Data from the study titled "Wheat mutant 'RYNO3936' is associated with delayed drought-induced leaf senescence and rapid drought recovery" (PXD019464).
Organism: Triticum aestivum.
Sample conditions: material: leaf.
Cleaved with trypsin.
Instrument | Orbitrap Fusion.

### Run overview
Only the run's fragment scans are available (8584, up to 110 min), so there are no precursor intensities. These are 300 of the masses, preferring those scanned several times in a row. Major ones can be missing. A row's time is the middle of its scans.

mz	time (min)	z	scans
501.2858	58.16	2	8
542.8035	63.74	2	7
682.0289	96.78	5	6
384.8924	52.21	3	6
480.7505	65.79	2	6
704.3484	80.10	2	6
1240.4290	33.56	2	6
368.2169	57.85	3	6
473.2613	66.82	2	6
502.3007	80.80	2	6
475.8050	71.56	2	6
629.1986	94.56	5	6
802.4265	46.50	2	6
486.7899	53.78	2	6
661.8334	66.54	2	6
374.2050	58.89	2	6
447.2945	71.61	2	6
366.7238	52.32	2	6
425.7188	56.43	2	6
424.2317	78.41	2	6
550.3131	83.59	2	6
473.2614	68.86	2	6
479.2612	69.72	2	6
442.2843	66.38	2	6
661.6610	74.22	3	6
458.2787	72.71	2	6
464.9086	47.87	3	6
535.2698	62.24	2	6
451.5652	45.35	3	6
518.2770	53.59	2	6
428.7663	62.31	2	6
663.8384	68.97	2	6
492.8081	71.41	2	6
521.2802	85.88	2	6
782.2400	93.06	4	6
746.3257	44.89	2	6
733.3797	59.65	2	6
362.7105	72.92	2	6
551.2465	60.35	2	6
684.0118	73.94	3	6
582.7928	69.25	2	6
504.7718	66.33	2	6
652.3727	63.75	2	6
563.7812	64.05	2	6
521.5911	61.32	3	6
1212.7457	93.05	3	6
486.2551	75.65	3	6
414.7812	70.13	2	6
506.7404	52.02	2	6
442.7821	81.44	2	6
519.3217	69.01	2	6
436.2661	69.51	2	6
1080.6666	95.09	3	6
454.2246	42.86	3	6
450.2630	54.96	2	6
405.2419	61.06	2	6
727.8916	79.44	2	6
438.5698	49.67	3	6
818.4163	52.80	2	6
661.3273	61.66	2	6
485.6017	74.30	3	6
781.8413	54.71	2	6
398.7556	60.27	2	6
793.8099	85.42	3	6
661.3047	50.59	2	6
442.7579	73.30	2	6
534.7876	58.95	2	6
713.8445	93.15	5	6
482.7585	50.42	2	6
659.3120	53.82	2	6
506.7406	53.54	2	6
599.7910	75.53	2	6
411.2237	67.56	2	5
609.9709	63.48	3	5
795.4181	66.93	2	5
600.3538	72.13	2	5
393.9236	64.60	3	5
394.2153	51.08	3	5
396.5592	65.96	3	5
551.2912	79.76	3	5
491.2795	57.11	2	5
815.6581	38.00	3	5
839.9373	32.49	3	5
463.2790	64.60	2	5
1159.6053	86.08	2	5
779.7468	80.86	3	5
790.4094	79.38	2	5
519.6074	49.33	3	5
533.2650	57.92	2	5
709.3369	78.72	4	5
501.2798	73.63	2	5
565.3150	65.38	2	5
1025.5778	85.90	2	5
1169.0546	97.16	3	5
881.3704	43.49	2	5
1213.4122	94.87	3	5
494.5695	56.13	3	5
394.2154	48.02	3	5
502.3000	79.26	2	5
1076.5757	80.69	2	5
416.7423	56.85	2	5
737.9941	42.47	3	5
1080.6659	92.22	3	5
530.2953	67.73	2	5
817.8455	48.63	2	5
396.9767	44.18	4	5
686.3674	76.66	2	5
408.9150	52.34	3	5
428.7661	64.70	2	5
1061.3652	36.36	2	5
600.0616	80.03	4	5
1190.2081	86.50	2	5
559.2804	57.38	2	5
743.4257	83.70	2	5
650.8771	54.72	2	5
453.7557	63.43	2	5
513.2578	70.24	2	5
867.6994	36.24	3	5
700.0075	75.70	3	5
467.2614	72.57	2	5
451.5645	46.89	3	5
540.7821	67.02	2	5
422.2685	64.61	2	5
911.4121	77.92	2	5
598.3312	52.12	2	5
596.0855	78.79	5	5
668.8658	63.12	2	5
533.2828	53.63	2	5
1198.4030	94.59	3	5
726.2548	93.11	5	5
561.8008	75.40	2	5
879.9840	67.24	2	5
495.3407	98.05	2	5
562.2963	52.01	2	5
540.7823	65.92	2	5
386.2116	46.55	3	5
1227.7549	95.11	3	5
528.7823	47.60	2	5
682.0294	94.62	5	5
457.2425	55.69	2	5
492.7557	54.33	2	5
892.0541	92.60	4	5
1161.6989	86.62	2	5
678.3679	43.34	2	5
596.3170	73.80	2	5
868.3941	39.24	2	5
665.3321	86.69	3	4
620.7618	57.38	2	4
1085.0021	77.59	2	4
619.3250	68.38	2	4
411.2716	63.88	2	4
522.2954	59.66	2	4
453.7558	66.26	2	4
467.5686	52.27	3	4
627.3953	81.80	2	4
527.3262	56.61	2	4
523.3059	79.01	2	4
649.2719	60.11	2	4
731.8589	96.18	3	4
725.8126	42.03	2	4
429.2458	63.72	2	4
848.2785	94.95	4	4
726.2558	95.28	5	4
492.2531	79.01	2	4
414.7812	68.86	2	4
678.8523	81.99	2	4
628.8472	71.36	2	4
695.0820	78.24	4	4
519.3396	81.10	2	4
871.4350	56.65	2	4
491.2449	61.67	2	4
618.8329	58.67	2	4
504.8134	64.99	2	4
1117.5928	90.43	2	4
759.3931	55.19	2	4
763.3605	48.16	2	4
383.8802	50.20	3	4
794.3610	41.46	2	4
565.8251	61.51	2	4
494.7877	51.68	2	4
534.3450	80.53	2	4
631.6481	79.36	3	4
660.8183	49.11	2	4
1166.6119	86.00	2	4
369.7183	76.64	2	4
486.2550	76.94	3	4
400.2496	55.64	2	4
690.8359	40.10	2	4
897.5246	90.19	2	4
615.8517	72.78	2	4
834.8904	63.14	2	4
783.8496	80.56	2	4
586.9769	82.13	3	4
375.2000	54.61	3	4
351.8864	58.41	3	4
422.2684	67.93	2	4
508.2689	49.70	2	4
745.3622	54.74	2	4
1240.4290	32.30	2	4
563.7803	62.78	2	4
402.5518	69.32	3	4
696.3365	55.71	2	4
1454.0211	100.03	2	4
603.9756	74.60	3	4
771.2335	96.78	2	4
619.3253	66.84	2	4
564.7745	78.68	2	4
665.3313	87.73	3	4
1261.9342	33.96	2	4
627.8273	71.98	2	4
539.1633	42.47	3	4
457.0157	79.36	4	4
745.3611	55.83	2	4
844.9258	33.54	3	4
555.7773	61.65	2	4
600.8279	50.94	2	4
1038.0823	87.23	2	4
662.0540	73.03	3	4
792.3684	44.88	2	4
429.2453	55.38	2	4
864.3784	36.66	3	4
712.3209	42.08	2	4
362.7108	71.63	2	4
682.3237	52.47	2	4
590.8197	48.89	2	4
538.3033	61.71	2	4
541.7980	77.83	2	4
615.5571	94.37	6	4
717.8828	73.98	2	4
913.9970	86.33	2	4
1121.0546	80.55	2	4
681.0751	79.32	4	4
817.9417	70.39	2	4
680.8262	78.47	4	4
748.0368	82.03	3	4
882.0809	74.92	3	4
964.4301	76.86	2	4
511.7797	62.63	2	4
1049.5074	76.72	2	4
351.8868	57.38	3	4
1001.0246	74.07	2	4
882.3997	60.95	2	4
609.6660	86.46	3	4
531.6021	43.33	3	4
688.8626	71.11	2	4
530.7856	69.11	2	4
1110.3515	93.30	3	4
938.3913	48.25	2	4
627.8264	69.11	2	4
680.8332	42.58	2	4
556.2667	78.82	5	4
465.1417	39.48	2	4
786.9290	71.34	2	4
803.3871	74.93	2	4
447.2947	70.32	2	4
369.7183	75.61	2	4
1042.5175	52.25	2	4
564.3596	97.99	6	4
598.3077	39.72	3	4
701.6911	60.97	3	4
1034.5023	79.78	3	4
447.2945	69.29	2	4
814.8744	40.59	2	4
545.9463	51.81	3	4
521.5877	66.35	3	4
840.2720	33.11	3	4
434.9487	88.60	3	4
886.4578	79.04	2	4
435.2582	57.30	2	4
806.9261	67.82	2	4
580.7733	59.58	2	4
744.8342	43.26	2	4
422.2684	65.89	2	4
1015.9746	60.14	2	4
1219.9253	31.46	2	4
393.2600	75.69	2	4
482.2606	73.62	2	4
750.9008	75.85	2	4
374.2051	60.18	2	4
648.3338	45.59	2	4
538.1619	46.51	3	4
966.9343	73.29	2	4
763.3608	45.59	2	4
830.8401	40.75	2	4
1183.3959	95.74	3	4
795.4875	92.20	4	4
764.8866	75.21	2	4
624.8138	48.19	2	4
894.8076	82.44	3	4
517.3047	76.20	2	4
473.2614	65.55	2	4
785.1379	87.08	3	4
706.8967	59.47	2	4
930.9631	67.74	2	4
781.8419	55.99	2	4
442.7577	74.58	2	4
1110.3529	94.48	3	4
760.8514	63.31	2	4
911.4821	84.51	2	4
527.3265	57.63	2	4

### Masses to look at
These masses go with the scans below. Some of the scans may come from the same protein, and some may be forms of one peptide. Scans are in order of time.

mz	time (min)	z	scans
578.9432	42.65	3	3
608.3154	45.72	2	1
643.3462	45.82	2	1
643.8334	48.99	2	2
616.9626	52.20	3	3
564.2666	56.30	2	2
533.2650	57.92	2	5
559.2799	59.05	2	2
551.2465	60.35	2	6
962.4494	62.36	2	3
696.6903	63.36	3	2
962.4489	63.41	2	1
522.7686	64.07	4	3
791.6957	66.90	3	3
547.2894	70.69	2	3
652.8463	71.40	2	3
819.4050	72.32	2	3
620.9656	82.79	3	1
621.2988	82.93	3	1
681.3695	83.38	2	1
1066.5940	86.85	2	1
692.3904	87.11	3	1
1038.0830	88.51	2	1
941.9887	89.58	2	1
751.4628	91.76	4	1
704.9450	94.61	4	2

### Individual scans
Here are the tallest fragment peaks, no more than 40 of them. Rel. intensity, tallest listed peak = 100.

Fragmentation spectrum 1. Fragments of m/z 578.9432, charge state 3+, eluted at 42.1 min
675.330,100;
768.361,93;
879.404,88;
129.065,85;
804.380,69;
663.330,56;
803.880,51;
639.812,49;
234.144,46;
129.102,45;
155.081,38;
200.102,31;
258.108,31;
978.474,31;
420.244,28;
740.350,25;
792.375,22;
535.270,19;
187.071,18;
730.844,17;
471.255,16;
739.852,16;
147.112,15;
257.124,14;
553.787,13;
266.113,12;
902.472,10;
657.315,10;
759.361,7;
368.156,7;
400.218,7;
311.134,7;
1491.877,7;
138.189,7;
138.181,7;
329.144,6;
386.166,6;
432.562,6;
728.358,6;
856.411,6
Peptide: GAAGEAGDKVSEGADSVSK
How sure: secure
Source protein: a variant or close relative of Uncharacterized protein (LOC100125679, A0A3B6CBN7)
Annotation: y(14)^2+ = 675.33, y(16)^2+ = 768.36, y(9) = 879.40, b(2) = 129.07, y(17)^2+ isotope = 804.38, y(7) = 663.33, y(17)^2+ = 803.88, y(13)^2+ = 639.81, y(2) = 234.14, y(1)-18 = 129.10, b(3) = 200.10, internal-AGE = 258.11, y(10) = 978.47, y(4) = 420.24, y(15)^2+ isotope = 740.35, y(8) = 792.38, y(5) = 535.27, internal-GE = 187.07, y(15)-18^2+ = 730.84, y(15)^2+ = 739.85, y(1) = 147.11, b(4) = 257.12, y(11)^2+ = 553.79, y(16)-18^2+ = 759.36, b(5)-18 = 368.16, internal-GDKV = 400.22, internal-AAGE = 329.14, b(5) = 386.17, b(10) = 856.41

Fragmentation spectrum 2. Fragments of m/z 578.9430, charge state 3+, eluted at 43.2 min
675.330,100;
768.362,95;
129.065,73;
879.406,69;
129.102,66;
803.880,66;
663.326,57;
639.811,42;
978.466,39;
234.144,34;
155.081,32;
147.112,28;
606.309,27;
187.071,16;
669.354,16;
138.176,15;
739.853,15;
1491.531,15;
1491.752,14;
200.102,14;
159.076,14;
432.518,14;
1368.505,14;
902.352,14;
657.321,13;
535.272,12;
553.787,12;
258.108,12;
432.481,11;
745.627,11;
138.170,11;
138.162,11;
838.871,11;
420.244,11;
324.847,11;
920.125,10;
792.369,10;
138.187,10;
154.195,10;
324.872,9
The same precursor as scan 1. Recurring here: scan 1's y(9), y(10), y(11)^2+, y(13)^2+, y(14)^2+, y(15)^2+, y(16)^2+ and y(17)^2+.
Peptide: GAAGEAGDKVSEGADSVSK
How sure: secure
Source protein: a variant or close relative of Uncharacterized protein (LOC100125679, A0A3B6CBN7)
Annotation: y(14)^2+ = 675.33, y(16)^2+ = 768.36, b(2) = 129.07, y(9) = 879.41, y(1)-18 = 129.10, y(17)^2+ = 803.88, y(7) = 663.33, y(13)^2+ = 639.81, y(10) = 978.47, y(2) = 234.14, y(1) = 147.11, y(6) = 606.31, internal-GE = 187.07, y(15)^2+ = 739.85, b(3) = 200.10, internal-GE-28 = 159.08, y(5) = 535.27, y(11)^2+ = 553.79, internal-AGE = 258.11, y(4) = 420.24, y(8) = 792.37

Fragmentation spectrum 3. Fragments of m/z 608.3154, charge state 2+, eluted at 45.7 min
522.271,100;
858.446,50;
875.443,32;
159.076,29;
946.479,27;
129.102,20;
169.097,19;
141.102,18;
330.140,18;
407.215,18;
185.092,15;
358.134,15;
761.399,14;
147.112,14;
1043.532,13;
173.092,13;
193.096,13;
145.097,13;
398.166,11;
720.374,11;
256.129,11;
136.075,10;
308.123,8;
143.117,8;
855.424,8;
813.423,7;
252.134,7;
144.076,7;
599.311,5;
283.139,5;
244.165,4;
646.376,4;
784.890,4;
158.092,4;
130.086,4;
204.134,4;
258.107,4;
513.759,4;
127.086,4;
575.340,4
Peptide: ATPANDAVETVK
How sure: secure
Source protein: Uncharacterized protein (LOC100125679, A0A3B6CBN7)
Annotation: y(10)^2+ = 522.27, y(8) = 875.44, y(9) = 946.48, y(1)-18 = 129.10, internal-PA = 169.10, internal-PA-28 = 141.10, y(7) = 761.40, y(1) = 147.11, y(10) = 1043.53, b(2) = 173.09, a(2) = 145.10, internal-PAND = 398.17, b(3)-18 = 252.13, parent-18^2+ = 599.31, internal-PAN = 283.14, y(6) = 646.38, y(1)-17 = 130.09, y(10)-17^2+ = 513.76, y(5) = 575.34

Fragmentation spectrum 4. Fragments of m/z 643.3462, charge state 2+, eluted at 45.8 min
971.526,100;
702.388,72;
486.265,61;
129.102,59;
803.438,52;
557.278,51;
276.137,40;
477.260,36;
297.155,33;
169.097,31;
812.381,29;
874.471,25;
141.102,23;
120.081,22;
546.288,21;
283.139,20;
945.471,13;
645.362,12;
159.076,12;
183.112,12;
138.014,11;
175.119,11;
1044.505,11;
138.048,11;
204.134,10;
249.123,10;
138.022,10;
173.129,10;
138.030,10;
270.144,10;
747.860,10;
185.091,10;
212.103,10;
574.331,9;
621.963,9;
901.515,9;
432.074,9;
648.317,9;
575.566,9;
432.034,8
Peptide: VTNPATGAQVTAR
How sure: secure
Source protein: Barwin domain-containing protein (TRAES_3BF040500030CFD_c1, A0A080YUA6)
Annotation: y(10) = 971.53, y(7) = 702.39, y(10)^2+ = 486.27, y(8) = 803.44, y(10)-18^2+ = 477.26, b(3)-18 = 297.16, internal-PA = 169.10, y(9) = 874.47, internal-PA-28 = 141.10, internal-NPA = 283.14, y(6) = 645.36, internal-TG = 159.08, b(2)-18 = 183.11, y(1) = 175.12, a(2) = 173.13, internal-PAT = 270.14, internal-NP = 212.10, y(5) = 574.33

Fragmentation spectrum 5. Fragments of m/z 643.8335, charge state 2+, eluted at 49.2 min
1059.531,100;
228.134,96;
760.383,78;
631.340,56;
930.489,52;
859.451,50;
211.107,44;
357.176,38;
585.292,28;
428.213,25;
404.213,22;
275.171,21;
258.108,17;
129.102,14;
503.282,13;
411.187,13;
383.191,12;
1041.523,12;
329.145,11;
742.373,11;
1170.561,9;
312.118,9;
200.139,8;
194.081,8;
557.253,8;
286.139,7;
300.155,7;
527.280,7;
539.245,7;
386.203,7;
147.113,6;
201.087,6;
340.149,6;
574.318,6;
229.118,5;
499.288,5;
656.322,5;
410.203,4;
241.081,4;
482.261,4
Peptide: VQEAVEGAVEGAK
How sure: secure
Source protein: Uncharacterized protein (LOC100125679, A0A3B6CBN7)
Annotation: y(11) = 1059.53, b(2) = 228.13, y(8) = 760.38, y(7) = 631.34, y(10) = 930.49, y(9) = 859.45, b(2)-17 = 211.11, b(3) = 357.18, y(12)-18^2+ = 585.29, b(4) = 428.21, y(4) = 404.21, y(3) = 275.17, internal-QE = 258.11, y(1)-18 = 129.10, y(5) = 503.28, b(4)-17 = 411.19, y(11)-18 = 1041.52, internal-QEA = 329.15, y(8)-18 = 742.37, y(12)-17 = 1170.56, a(2) = 200.14, internal-VEG = 286.14, internal-EAV = 300.16, b(5) = 527.28, y(4)-18 = 386.20, y(1) = 147.11, internal-EA = 201.09, b(3)-17 = 340.15, y(6) = 574.32, internal-VE = 229.12, a(5) = 499.29, b(6) = 656.32, b(4)-18 = 410.20

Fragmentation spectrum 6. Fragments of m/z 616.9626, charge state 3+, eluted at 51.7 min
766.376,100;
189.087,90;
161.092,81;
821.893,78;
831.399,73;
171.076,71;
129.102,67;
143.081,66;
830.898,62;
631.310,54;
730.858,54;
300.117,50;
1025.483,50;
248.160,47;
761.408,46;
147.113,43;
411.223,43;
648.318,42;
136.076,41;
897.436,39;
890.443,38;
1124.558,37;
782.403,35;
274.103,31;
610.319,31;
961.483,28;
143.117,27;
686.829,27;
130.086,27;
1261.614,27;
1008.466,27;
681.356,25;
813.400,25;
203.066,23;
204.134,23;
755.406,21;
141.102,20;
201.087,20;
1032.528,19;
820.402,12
Peptide: STEAAQHVQDTAAQYTK
How sure: secure
Source protein: Cold-responsive LEA/RAB-related COR protein (Wrab17.1, A0A9R1HB79)
Annotation: y(14)^2+ = 766.38, b(2) = 189.09, a(2) = 161.09, y(15)-18^2+ = 821.89, y(15)^2+ isotope = 831.40, b(2)-18 = 171.08, y(1)-18 = 129.10, internal-AA = 143.08, y(15)^2+ = 830.90, y(11)^2+ = 631.31, y(13)^2+ = 730.86, b(3)-18 = 300.12, y(9) = 1025.48, y(2) = 248.16, y(1) = 147.11, y(3) = 411.22, Imm-Y = 136.08, y(8) = 897.44, y(10) = 1124.56, y(7) = 782.40, y(5) = 610.32, y(12)-17^2+ = 686.83, y(1)-17 = 130.09, y(11) = 1261.61, y(9)-17 = 1008.47, y(6) = 681.36, internal-EA = 201.09

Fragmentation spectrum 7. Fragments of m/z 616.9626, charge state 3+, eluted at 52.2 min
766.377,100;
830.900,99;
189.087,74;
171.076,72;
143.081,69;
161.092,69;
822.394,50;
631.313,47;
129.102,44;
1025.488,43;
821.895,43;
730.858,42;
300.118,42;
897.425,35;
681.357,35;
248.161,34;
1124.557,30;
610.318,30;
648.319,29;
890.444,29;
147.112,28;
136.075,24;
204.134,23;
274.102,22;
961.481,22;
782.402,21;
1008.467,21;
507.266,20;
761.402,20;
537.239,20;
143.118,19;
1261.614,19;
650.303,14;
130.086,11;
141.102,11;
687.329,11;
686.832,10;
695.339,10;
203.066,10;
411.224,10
The same precursor as scan 6. The peaks in common include scan 6's y(8), y(9), y(10), y(11), y(11)^2+, y(13)^2+, y(14)^2+ and y(15)^2+.
Peptide: STEAAQHVQDTAAQYTK
How sure: secure
Source protein: Cold-responsive LEA/RAB-related COR protein (Wrab17.1, A0A9R1HB79)
Annotation: y(14)^2+ = 766.38, y(15)^2+ = 830.90, b(2) = 189.09, b(2)-18 = 171.08, internal-AA = 143.08, a(2) = 161.09, y(15)-18^2+ isotope = 822.39, y(11)^2+ = 631.31, y(1)-18 = 129.10, y(9) = 1025.49, y(15)-18^2+ = 821.90, y(13)^2+ = 730.86, b(3)-18 = 300.12, y(8) = 897.43, y(6) = 681.36, y(2) = 248.16, y(10) = 1124.56, y(5) = 610.32, y(1) = 147.11, Imm-Y = 136.08, y(7) = 782.40, y(9)-17 = 1008.47, y(11) = 1261.61, y(1)-17 = 130.09, y(12)-17^2+ isotope = 687.33, y(12)-17^2+ = 686.83, y(12)^2+ = 695.34, y(3) = 411.22

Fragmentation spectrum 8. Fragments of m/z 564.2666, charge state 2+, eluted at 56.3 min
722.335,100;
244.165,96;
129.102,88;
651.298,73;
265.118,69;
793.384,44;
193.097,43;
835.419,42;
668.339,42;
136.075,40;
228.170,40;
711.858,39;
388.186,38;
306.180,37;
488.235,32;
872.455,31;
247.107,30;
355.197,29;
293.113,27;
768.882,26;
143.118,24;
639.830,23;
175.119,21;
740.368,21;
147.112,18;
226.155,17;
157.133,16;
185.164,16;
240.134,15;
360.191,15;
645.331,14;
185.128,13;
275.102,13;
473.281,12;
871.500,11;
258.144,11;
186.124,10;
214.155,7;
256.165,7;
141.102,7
Peptide: EYLAYDEPK
How sure: secure
Source protein: Uncharacterized protein (LOC123064849, A0A9R1FG91)
Annotation: y(6) = 722.34, y(2) = 244.17, y(1)-18 = 129.10, y(5) = 651.30, a(2) = 265.12, y(7) = 835.42, Imm-Y = 136.08, b(3)-18 = 388.19, y(4) = 488.24, y(3)-18 = 355.20, b(2) = 293.11, y(1) = 147.11, y(2)-18 = 226.16, internal-LA-28 = 157.13, internal-LA = 185.13, b(2)-18 = 275.10

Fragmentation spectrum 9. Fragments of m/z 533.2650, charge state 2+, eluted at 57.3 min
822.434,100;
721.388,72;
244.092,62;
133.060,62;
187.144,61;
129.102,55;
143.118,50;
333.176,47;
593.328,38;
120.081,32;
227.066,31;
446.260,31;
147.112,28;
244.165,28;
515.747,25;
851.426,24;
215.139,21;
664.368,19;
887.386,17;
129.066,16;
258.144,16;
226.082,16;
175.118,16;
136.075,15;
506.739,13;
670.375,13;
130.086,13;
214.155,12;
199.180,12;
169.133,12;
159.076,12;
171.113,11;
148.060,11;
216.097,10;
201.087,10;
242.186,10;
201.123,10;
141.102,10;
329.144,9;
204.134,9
Peptide: DQTGAFLGEK
How sure: secure
Source protein: Cold-responsive LEA/RAB-related COR protein (Wrab17.1, A0A9R1HB79)
Annotation: y(8) = 822.43, y(7) = 721.39, b(2) = 244.09, y(1)-18 = 129.10, internal-LG-28 = 143.12, y(3) = 333.18, y(5) = 593.33, Imm-F = 120.08, b(2)-17 = 227.07, y(4) = 446.26, y(1) = 147.11, y(6) = 664.37, internal-GA = 129.07, y(2)-18 = 258.14, b(2)-18 = 226.08, y(1)-17 = 130.09, internal-TG = 159.08, internal-LG = 171.11, a(2) = 216.10

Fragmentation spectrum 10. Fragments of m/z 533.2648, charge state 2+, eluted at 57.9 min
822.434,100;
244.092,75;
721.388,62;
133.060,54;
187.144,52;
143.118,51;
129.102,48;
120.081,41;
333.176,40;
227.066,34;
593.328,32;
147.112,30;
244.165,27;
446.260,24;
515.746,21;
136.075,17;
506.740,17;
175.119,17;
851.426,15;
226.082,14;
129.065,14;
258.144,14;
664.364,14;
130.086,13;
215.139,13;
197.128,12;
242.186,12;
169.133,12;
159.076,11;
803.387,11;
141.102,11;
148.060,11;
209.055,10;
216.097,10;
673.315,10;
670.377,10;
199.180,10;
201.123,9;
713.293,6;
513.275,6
Same precursor as scan 9. Shared peaks include scan 9's b(2), y(1), y(3), y(4), y(5), y(6), y(7) and y(8).
Peptide: DQTGAFLGEK
How sure: secure
Source protein: Cold-responsive LEA/RAB-related COR protein (Wrab17.1, A0A9R1HB79)
Annotation: y(8) = 822.43, b(2) = 244.09, y(7) = 721.39, y(1)-18 = 129.10, Imm-F = 120.08, y(3) = 333.18, b(2)-17 = 227.07, y(5) = 593.33, y(1) = 147.11, y(4) = 446.26, b(2)-18 = 226.08, internal-GA = 129.07, y(2)-18 = 258.14, y(6) = 664.36, y(1)-17 = 130.09, internal-TG = 159.08, a(2) = 216.10

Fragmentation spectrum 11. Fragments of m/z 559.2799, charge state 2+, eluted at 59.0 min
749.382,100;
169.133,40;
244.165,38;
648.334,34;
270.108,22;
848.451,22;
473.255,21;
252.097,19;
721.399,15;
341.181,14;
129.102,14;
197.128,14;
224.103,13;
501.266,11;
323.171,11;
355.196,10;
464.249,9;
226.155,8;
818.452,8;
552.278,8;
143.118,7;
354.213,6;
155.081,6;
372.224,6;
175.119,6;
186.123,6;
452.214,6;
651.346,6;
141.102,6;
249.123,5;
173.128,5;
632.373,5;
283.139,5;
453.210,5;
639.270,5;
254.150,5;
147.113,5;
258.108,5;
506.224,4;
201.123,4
Peptide: DGPVTFEQPK
How sure: secure
Source protein: Ribulose bisphosphate carboxylase/oxygenase activase, chloroplastic (CFC21_052578, A0A9R1G912)
Annotation: y(6) = 749.38, internal-PV-28 = 169.13, y(2) = 244.17, y(5) = 648.33, b(3) = 270.11, y(7) = 848.45, y(8)^2+ = 473.26, b(3)-18 = 252.10, y(1)-18 = 129.10, internal-PV = 197.13, y(4) = 501.27, y(3)-17 = 355.20, y(8)-18^2+ = 464.25, y(2)-18 = 226.16, y(3)-18 = 354.21, internal-GP = 155.08, y(3) = 372.22, b(5)-18 = 452.21, internal-TF = 249.12, internal-VT-28 = 173.13, internal-GPV = 254.15, y(1) = 147.11, internal-EQ = 258.11, internal-TFEQ = 506.22, internal-VT = 201.12

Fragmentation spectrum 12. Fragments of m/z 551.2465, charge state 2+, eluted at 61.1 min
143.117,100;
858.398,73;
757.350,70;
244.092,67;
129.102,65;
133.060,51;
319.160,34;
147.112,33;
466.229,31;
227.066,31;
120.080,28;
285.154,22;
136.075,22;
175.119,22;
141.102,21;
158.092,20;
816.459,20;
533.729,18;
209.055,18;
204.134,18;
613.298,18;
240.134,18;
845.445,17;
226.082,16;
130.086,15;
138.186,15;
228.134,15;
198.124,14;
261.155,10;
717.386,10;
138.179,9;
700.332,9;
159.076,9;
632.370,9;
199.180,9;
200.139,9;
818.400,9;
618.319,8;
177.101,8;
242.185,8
Peptide: DQTGSFFGDK
How sure: secure
Source protein: Cold-responsive LEA/RAB-related COR protein (Wrab17.1, A0A9R1HB79)
Annotation: y(8) = 858.40, y(7) = 757.35, b(2) = 244.09, y(1)-18 = 129.10, y(3) = 319.16, y(1) = 147.11, y(4) = 466.23, b(2)-17 = 227.07, Imm-F = 120.08, y(5) = 613.30, b(2)-18 = 226.08, y(1)-17 = 130.09, y(6) = 700.33, internal-TG = 159.08

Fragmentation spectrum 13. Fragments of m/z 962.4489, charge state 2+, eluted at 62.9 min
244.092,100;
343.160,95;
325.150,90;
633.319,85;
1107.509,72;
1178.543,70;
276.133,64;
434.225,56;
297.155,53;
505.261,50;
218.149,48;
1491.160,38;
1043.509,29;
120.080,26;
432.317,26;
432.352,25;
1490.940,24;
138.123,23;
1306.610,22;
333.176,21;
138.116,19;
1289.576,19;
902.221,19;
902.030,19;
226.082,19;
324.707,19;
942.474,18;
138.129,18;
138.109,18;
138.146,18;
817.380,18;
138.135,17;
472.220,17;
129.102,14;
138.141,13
Peptide: ENVFQQAGGNM(ox)VGAATDAK
How sure: secure
Source protein: Cold-responsive LEA/RAB-related COR protein (Wrab17.1, A0A9R1HB79)
Annotation: b(2) = 244.09, b(3) = 343.16, b(3)-18 = 325.15, y(7) = 633.32, y(12) = 1107.51, y(13) = 1178.54, internal-FQ = 276.13, y(4) = 434.23, y(5) = 505.26, y(2) = 218.15, y(12)-64 = 1043.51, Imm-F = 120.08, y(14) = 1306.61, y(3) = 333.18, y(14)-17 = 1289.58, b(2)-18 = 226.08, b(7) = 817.38, b(4)-18 = 472.22, y(1)-18 = 129.10

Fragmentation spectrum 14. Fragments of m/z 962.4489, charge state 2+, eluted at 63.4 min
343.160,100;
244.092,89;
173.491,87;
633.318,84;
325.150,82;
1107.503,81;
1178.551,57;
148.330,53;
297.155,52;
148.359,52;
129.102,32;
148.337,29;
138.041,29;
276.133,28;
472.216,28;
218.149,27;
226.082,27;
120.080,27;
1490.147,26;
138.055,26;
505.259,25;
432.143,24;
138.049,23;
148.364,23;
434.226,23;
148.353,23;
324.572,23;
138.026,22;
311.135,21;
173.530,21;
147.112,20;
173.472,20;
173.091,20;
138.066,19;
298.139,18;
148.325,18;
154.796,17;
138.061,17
The same precursor as scan 13. Recurring here: that scan's b(2), b(3), y(2), y(4), y(5), y(7), y(12) and y(13).
Peptide: ENVFQQAGGNM(ox)VGAATDAK
How sure: secure
Source protein: Cold-responsive LEA/RAB-related COR protein (Wrab17.1, A0A9R1HB79)
Annotation: b(3) = 343.16, b(2) = 244.09, y(7) = 633.32, b(3)-18 = 325.15, y(12) = 1107.50, y(13) = 1178.55, y(1)-18 = 129.10, internal-FQ = 276.13, b(4)-18 = 472.22, y(2) = 218.15, b(2)-18 = 226.08, Imm-F = 120.08, y(5) = 505.26, y(4) = 434.23, y(1) = 147.11, internal-AT = 173.09

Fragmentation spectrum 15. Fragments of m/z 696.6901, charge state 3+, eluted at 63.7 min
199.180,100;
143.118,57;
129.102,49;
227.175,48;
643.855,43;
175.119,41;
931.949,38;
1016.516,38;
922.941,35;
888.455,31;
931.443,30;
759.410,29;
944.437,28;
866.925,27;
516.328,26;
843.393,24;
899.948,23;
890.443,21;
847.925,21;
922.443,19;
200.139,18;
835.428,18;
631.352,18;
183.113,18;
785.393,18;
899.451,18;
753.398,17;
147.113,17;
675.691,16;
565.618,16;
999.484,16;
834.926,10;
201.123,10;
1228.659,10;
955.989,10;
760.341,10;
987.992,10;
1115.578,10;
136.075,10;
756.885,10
Peptide: LLEYGHM(ox)LVQEQDNVKR
How sure: secure
Source protein: Ribulose bisphosphate carboxylase/oxygenase activase, chloroplastic (CFC21_052578, A0A9R1G912)
Annotation: a(2) = 199.18, b(2) = 227.18, y(1) = 175.12, y(15)^2+ isotope = 931.95, y(8) = 1016.52, y(15)-17^2+ = 922.94, y(7) = 888.46, y(15)^2+ = 931.44, y(6) = 759.41, y(14)^2+ = 866.93, y(4) = 516.33, y(15)-64^2+ isotope = 899.95, y(15)-18^2+ = 922.44, y(14)-64^2+ isotope = 835.43, y(5) = 631.35, y(13)^2+ = 785.39, y(15)-64^2+ = 899.45, y(13)-64^2+ = 753.40, y(8)-17 = 999.48, y(14)-64^2+ = 834.93, y(10) = 1228.66, y(16)-64^2+ = 955.99, y(16)^2+ = 987.99, y(9) = 1115.58, Imm-Y = 136.08, y(12)^2+ = 756.89

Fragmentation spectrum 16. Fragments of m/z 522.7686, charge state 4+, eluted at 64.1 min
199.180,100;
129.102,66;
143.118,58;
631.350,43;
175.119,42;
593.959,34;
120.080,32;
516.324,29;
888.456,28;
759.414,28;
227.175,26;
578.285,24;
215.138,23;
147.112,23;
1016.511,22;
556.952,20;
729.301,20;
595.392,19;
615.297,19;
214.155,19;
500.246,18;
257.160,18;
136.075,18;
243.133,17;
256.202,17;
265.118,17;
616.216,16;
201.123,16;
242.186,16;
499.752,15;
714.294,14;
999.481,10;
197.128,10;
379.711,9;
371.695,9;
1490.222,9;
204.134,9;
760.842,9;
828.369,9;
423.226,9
Same neutral mass as scan 15, at another charge and at about the same time. The peaks in common include scan 15's b(2), y(1), y(4), y(5), y(6), y(7) and y(8).
Peptide: LLEYGHM(ox)LVQEQDNVKR
How sure: probable
Source protein: Ribulose bisphosphate carboxylase/oxygenase activase, chloroplastic (CFC21_052578, A0A9R1G912)
Annotation: a(2) = 199.18, y(5) = 631.35, y(1) = 175.12, y(4) = 516.32, y(7) = 888.46, y(6) = 759.41, b(2) = 227.18, y(14)^3+ = 578.29, internal-LE-28 = 215.14, y(8) = 1016.51, y(8)-17^2+ = 500.25, Imm-Y = 136.08, internal-LE = 243.13, y(8)-18^2+ = 499.75, y(8)-17 = 999.48, y(6)-17^2+ = 371.70

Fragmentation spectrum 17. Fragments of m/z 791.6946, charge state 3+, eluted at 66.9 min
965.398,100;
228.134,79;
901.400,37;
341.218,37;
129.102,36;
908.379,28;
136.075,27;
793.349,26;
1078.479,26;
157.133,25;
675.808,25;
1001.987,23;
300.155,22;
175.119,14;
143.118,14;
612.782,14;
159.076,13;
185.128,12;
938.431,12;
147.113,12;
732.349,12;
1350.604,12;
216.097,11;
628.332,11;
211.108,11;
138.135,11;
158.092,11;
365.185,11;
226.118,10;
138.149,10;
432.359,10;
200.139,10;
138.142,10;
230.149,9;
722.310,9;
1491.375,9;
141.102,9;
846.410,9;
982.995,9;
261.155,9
Peptide: VQLADTYM(ox)SQAALGDANQDAM(ox)K
How sure: secure
Source protein: Ribulose bisphosphate carboxylase/oxygenase activase, chloroplastic (CFC21_052578, A0A9R1G912)
Annotation: y(9) = 965.40, b(2) = 228.13, y(9)-64 = 901.40, b(3) = 341.22, y(1)-18 = 129.10, y(8) = 908.38, Imm-Y = 136.08, y(7) = 793.35, y(10) = 1078.48, internal-LA-28 = 157.13, internal-LAD = 300.16, internal-LA = 185.13, b(8) = 938.43, y(1) = 147.11, internal-SQ = 216.10, b(6) = 628.33, b(2)-17 = 211.11, y(3) = 365.19, a(2) = 200.14, y(2)-64 = 230.15, y(6) = 722.31

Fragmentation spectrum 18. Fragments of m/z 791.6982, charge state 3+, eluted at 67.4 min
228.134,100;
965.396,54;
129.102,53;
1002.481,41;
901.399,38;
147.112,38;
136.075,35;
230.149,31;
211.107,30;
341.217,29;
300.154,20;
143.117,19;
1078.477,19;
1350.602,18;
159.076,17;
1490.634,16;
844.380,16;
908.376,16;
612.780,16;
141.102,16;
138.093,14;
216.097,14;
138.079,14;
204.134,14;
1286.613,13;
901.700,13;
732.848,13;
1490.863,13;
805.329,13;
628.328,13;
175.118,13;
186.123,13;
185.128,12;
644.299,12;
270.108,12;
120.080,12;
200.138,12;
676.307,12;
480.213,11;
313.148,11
The same precursor as scan 17. The peaks in common include that scan's b(2), b(3), b(6), y(1), y(8), y(9) and y(10).
Peptide: VQLADTYM(ox)SQAALGDANQDAM(ox)K
How sure: probable
Source protein: Ribulose bisphosphate carboxylase/oxygenase activase, chloroplastic (CFC21_052578, A0A9R1G912)
Annotation: b(2) = 228.13, y(9) = 965.40, y(1)-18 = 129.10, y(9)-64 = 901.40, y(1) = 147.11, Imm-Y = 136.08, y(2)-64 = 230.15, b(2)-17 = 211.11, b(3) = 341.22, internal-LAD = 300.15, y(10) = 1078.48, y(8)-64 = 844.38, y(8) = 908.38, internal-SQ = 216.10, b(6) = 628.33, internal-LA = 185.13, a(2) = 200.14, y(4) = 480.21

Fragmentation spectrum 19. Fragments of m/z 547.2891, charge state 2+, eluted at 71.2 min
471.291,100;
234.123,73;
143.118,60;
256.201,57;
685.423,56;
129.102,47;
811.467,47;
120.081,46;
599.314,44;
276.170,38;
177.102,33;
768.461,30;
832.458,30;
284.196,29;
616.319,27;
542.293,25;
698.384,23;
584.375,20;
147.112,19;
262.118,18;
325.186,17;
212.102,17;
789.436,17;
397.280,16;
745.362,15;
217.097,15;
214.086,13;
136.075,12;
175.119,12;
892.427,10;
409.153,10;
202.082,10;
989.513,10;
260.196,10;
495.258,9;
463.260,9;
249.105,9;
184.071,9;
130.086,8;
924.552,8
Peptide: NFM(ox)TLPNIK
How sure: secure
Source protein: Ribulose bisphosphate carboxylase/oxygenase activase, chloroplastic (CFC21_052578, A0A9R1G912)
Annotation: y(4) = 471.29, a(2) = 234.12, y(6) = 685.42, y(1)-18 = 129.10, Imm-F = 120.08, y(7)-64 = 768.46, y(7) = 832.46, y(5) = 584.38, y(1) = 147.11, b(2) = 262.12, internal-LPN = 325.19, b(3) = 409.15, y(2) = 260.20, y(1)-17 = 130.09

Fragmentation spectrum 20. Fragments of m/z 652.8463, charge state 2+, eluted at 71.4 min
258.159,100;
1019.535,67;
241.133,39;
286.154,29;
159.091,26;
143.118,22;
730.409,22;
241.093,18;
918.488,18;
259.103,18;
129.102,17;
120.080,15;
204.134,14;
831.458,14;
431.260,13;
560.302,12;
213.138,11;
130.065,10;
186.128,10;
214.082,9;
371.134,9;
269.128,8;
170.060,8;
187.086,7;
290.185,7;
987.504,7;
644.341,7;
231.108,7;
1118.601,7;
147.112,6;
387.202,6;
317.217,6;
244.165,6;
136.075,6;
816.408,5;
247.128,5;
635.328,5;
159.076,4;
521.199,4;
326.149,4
Peptide: WVTSTGIENIGK
How sure: secure
Source protein: Ribulose bisphosphate carboxylase/oxygenase activase, chloroplastic (CFC21_052578, A0A9R1G912)
Annotation: a(2) = 258.16, y(10) = 1019.54, b(2) = 286.15, Imm-W = 159.09, y(7) = 730.41, y(9) = 918.49, y(1)-18 = 129.10, y(2) = 204.13, y(8) = 831.46, y(4) = 431.26, y(5) = 560.30, y(11) = 1118.60, y(1) = 147.11, b(3) = 387.20, y(3) = 317.22, internal-TG = 159.08

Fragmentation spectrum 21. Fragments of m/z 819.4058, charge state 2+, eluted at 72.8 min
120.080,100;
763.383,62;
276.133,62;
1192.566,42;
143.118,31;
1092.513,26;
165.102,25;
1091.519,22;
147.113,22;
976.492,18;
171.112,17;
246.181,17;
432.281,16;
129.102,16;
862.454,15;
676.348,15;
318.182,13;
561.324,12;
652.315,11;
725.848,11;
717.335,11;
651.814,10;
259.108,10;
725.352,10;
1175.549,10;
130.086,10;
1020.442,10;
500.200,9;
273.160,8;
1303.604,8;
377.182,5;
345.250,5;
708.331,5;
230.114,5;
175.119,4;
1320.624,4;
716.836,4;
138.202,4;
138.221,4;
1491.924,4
Peptide: GIFQTDNVSDESVVK
How sure: secure
Source protein: Ribulose bisphosphate carboxylase/oxygenase activase, chloroplastic (CFC21_052578, A0A9R1G912)
Annotation: Imm-F = 120.08, y(7) = 763.38, internal-FQ = 276.13, y(11) = 1192.57, a(2) = 143.12, y(10) isotope = 1092.51, y(10) = 1091.52, y(1) = 147.11, y(9) = 976.49, b(2) = 171.11, y(2) = 246.18, y(4) = 432.28, y(1)-18 = 129.10, y(8) = 862.45, y(6) = 676.35, b(3) = 318.18, y(5) = 561.32, y(12)-18^2+ isotope = 652.32, y(13)-18^2+ isotope = 725.85, y(12)-18^2+ = 651.81, y(13)-18^2+ = 725.35, y(11)-17 = 1175.55, y(1)-17 = 130.09, y(12)-17 = 1303.60, internal-FQT = 377.18, y(3) = 345.25, internal-QT = 230.11, y(12) = 1320.62

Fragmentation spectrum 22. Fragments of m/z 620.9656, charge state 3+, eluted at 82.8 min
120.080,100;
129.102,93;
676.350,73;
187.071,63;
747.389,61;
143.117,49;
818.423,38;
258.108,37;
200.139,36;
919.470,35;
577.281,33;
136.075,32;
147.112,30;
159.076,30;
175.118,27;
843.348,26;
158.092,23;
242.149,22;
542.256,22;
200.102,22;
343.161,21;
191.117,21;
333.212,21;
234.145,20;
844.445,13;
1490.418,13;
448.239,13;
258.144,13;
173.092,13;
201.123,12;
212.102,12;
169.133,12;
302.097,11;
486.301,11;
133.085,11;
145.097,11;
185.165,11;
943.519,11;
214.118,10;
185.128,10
Peptide: DAAQGVADDVTAAVEDVSK
How sure: secure
Source protein: Uncharacterized protein (LOC100125679, A0A3B6CBN7)
Annotation: y(1)-18 = 129.10, y(6) = 676.35, b(2) = 187.07, y(7) = 747.39, y(8) = 818.42, b(3) = 258.11, y(9) = 919.47, y(5) = 577.28, y(1) = 147.11, a(2) = 159.08, b(9) = 843.35, internal-AAV = 242.15, b(6) = 542.26, internal-AQ = 200.10, internal-GVAD = 343.16, y(3) = 333.21, y(2) = 234.15, y(4) = 448.24, internal-TA = 173.09, internal-VT = 201.12, internal-ADD = 302.10, internal-TA-28 = 145.10

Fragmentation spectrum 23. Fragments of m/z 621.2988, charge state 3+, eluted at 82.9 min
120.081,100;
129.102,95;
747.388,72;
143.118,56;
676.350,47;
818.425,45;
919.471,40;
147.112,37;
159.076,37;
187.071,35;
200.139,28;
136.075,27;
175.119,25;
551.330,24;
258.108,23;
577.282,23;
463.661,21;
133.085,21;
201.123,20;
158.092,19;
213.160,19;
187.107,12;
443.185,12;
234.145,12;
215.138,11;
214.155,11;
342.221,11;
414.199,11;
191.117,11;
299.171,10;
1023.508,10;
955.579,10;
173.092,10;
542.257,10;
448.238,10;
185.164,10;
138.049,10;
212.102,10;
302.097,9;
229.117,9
Peptide: DAAQGVADDVTAAVEDVSK with an M+1 precursor
How sure: secure
Source protein: Uncharacterized protein (LOC100125679, A0A3B6CBN7)
Annotation: y(1)-18 = 129.10, y(7) = 747.39, y(6) = 676.35, y(8) = 818.43, y(9) = 919.47, y(1) = 147.11, a(2) = 159.08, b(2) = 187.07, b(3) = 258.11, y(5) = 577.28, b(5) = 443.19, y(2) = 234.15, b(6) = 542.26, y(4) = 448.24, internal-ADD = 302.10

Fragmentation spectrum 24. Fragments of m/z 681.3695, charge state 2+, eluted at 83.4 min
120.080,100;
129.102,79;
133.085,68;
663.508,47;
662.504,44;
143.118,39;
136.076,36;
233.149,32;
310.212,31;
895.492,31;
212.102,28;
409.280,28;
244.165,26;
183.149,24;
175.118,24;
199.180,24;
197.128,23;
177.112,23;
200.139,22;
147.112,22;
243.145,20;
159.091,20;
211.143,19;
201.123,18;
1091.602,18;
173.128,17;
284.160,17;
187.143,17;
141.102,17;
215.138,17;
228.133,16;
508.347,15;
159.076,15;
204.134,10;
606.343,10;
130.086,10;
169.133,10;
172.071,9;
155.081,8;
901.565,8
Peptide: VPIVVTGNDFSTL
How sure: secure
Source protein: Ribulose bisphosphate carboxylase/oxygenase activase, chloroplastic (CFC21_052578, A0A9R1G912)
Annotation: Imm-F = 120.08, y(2) = 233.15, b(3) = 310.21, b(9) = 895.49, b(4) = 409.28, b(2) = 197.13, y(2)-18 = 215.14, b(5) = 508.35, a(2) = 169.13

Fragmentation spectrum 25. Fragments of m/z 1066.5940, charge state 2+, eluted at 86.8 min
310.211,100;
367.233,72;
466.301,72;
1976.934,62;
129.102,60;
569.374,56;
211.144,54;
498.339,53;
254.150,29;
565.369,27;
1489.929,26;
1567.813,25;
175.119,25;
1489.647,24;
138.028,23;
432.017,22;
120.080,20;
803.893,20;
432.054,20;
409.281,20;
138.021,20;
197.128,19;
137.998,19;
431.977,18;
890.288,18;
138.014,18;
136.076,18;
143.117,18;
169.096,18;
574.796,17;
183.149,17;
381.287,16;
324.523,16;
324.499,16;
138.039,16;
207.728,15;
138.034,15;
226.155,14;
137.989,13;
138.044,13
Peptide: (cam)-VPIVVTGNDFSTLYAPLIR
How sure: uncertain
Source protein: Ribulose bisphosphate carboxylase/oxygenase activase, chloroplastic (CFC21_052578, A0A9R1G912), if the peptide is right
Annotation: internal-PIV = 310.21, b(3) = 367.23, b(4) = 466.30, a(1) = 129.10, y(5) = 569.37, internal-PI = 211.14, y(4) = 498.34, b(2) = 254.15, b(5) = 565.37, y(14) = 1567.81, y(1) = 175.12, Imm-F = 120.08, internal-PIVV = 409.28, Imm-Y = 136.08, internal-AP = 169.10, internal-PI-28 = 183.15, a(2) = 226.16

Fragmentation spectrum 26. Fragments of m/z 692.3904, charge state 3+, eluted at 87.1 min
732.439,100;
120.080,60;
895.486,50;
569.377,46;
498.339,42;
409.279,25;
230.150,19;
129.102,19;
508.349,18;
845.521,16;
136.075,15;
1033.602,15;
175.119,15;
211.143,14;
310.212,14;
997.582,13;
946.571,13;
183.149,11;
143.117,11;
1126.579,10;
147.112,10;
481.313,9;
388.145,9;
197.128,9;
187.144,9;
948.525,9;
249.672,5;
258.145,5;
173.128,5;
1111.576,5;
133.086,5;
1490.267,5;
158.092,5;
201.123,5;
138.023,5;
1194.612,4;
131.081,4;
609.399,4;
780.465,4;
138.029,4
Against scan 24, the neutral mass is about 713.42 Da heavier. Shared peaks include scan 24's b(2), b(3), b(4), b(5) and b(9). Shifted by that mass: scan 24's y(2) to 946.57 (y(8) here).
Peptide: VPIVVTGNDFSTLYAPLIR
How sure: secure
Source protein: Ribulose bisphosphate carboxylase/oxygenase activase, chloroplastic (CFC21_052578, A0A9R1G912)
Annotation: y(6) = 732.44, Imm-F = 120.08, b(9) = 895.49, y(5) = 569.38, y(4) = 498.34, b(4) = 409.28, b(5) = 508.35, y(7) = 845.52, Imm-Y = 136.08, y(9) = 1033.60, y(1) = 175.12, internal-PI = 211.14, b(3) = 310.21, y(8) = 946.57, internal-PI-28 = 183.15, y(4)-17 = 481.31, internal-TGND = 388.15, b(2) = 197.13, y(4)^2+ = 249.67, internal-VTG = 258.15, internal-VT-28 = 173.13, b(11)-18 = 1111.58, y(1)-17 = 158.09, internal-VT = 201.12, b(6) = 609.40, b(8) = 780.47

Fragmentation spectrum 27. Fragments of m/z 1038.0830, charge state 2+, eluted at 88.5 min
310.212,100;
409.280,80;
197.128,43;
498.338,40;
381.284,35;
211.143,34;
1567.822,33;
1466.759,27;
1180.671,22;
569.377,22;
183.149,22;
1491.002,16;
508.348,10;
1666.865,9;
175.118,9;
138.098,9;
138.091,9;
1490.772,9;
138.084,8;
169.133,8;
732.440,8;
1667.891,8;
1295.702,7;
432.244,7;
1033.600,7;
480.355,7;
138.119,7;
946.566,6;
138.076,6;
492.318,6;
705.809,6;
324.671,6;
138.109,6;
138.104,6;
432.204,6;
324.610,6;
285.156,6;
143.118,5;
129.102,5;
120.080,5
Same neutral mass as scan 26, at another charge. The peaks in common include scan 26's b(4), b(5), y(1), y(4), y(5), y(6), y(8) and y(9).
Peptide: VPIVVTGNDFSTLYAPLIR
How sure: secure
Source protein: Ribulose bisphosphate carboxylase/oxygenase activase, chloroplastic (CFC21_052578, A0A9R1G912)
Annotation: b(3) = 310.21, b(4) = 409.28, b(2) = 197.13, y(4) = 498.34, a(4) = 381.28, internal-PI = 211.14, y(13) = 1466.76, y(10) = 1180.67, y(5) = 569.38, internal-PI-28 = 183.15, b(5) = 508.35, y(15) = 1666.87, y(1) = 175.12, a(2) = 169.13, y(6) = 732.44, y(11) = 1295.70, y(9) = 1033.60, a(5) = 480.36, y(8) = 946.57, Imm-F = 120.08

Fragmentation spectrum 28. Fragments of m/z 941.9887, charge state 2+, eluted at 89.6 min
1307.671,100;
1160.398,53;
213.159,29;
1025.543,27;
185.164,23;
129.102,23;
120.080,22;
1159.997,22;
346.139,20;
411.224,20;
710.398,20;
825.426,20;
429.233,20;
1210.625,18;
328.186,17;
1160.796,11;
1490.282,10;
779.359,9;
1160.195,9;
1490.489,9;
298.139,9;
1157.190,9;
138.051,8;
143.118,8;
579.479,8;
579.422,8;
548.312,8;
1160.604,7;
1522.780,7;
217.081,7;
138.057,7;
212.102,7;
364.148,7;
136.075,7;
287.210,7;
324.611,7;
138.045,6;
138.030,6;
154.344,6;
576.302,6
Peptide: IVDTFPGQSIDFFGALR
How sure: favoured
Not ruled out: LVDTFPGQSIDFFGALR [outside chance]
Source protein: Ribulose bisphosphate carboxylase/oxygenase activase, chloroplastic (CFC21_052578, A0A9R1G912)
Annotation, taking the likeliest candidate: y(12) = 1307.67, b(2) = 213.16, y(9) = 1025.54, a(2) = 185.16, Imm-F = 120.08, internal-DTF-18 = 346.14, b(4)-18 = 411.22, y(6) = 710.40, y(7) = 825.43, b(4) = 429.23, y(11) = 1210.63, b(3) = 328.19, internal-DT = 217.08, internal-DTF = 364.15, b(5) = 576.30

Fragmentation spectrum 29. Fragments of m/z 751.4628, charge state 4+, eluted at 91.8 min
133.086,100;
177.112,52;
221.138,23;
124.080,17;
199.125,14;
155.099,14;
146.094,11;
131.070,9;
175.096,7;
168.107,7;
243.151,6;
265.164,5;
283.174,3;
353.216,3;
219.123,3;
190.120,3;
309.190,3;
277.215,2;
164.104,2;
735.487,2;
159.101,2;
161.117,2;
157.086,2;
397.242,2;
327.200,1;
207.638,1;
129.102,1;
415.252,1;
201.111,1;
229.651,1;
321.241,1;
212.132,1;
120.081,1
Peptide: unidentified

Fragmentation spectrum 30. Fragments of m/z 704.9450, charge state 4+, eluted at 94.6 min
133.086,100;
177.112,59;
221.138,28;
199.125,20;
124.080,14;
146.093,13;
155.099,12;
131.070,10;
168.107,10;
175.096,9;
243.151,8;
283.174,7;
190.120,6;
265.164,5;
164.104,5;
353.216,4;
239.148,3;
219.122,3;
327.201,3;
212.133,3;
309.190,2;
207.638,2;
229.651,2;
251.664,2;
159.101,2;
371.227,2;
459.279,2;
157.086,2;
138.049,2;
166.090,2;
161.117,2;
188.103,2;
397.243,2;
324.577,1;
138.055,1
Peptide: no reliable match

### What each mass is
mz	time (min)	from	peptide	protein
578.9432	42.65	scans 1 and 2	GAAGEAGDKVSEGADSVSK	a variant or close relative of Uncharacterized protein (A0A3B6CBN7)
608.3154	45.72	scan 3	ATPANDAVETVK	Uncharacterized protein (A0A3B6CBN7)
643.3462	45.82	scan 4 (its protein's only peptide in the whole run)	VTNPATGAQVTAR	Barwin domain-containing protein (A0A080YUA6) (rests on one peptide)
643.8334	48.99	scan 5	VQEAVEGAVEGAK	Uncharacterized protein (A0A3B6CBN7)
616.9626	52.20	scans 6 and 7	STEAAQHVQDTAAQYTK	Wrab17.1
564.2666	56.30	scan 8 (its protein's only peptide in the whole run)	EYLAYDEPK	Uncharacterized protein (A0A9R1FG91) (rests on one peptide)
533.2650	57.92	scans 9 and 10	DQTGAFLGEK	Wrab17.1
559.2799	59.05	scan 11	DGPVTFEQPK	Ribulose bisphosphate carboxylase/oxygenase activase, chloroplastic (A0A9R1G912)
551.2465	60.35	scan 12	DQTGSFFGDK	Wrab17.1
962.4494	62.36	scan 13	ENVFQQAGGNM(ox)VGAATDAK	Wrab17.1
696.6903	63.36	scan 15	LLEYGHM(ox)LVQEQDNVKR	Ribulose bisphosphate carboxylase/oxygenase activase, chloroplastic (A0A9R1G912)
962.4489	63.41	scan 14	ENVFQQAGGNM(ox)VGAATDAK	Wrab17.1
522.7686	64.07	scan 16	LLEYGHM(ox)LVQEQDNVKR	Ribulose bisphosphate carboxylase/oxygenase activase, chloroplastic (A0A9R1G912)
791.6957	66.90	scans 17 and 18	VQLADTYM(ox)SQAALGDANQDAM(ox)K	Ribulose bisphosphate carboxylase/oxygenase activase, chloroplastic (A0A9R1G912)
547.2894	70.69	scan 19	NFM(ox)TLPNIK	Ribulose bisphosphate carboxylase/oxygenase activase, chloroplastic (A0A9R1G912)
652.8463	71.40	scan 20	WVTSTGIENIGK	Ribulose bisphosphate carboxylase/oxygenase activase, chloroplastic (A0A9R1G912)
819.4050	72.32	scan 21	GIFQTDNVSDESVVK	Ribulose bisphosphate carboxylase/oxygenase activase, chloroplastic (A0A9R1G912)
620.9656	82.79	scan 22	DAAQGVADDVTAAVEDVSK	Uncharacterized protein (A0A3B6CBN7)
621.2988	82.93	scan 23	DAAQGVADDVTAAVEDVSK with an M+1 precursor	Uncharacterized protein (A0A3B6CBN7)
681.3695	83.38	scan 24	VPIVVTGNDFSTL	Ribulose bisphosphate carboxylase/oxygenase activase, chloroplastic (A0A9R1G912)
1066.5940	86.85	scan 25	(cam)-VPIVVTGNDFSTLYAPLIR (only a guess)	Ribulose bisphosphate carboxylase/oxygenase activase, chloroplastic (A0A9R1G912), if the peptide is right
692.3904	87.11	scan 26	VPIVVTGNDFSTLYAPLIR	Ribulose bisphosphate carboxylase/oxygenase activase, chloroplastic (A0A9R1G912)
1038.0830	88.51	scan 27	VPIVVTGNDFSTLYAPLIR	Ribulose bisphosphate carboxylase/oxygenase activase, chloroplastic (A0A9R1G912)
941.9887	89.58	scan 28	IVDTFPGQSIDFFGALR (I or L uncertain)	Ribulose bisphosphate carboxylase/oxygenase activase, chloroplastic (A0A9R1G912)
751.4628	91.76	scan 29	no label	-
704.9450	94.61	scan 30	no label	-

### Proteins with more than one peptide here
- Scans 1, 2, 3, 5, 22 and 23: 4 peptides of Uncharacterized protein (LOC100125679, A0A3B6CBN7) or of its close relatives.
- Scans 6, 7, 9, 10, 12, 13 and 14: 4 peptides of Cold-responsive LEA/RAB-related COR protein (Wrab17.1, A0A9R1HB79). These scans cover residues 32-41, 83-92, 111-127 and 135-153 of its 166 residues.
- Scans 11, 15, 16, 17, 18, 19, 20, 21, 24, 26, 27 and 28: 9 peptides of Ribulose bisphosphate carboxylase/oxygenase activase, chloroplastic (CFC21_052578, A0A9R1G912). These scans cover residues 138-146, 268-286, 308-339, 350-361, 368-377 and 383-421 of its 464 residues. Scan 25 may belong here too.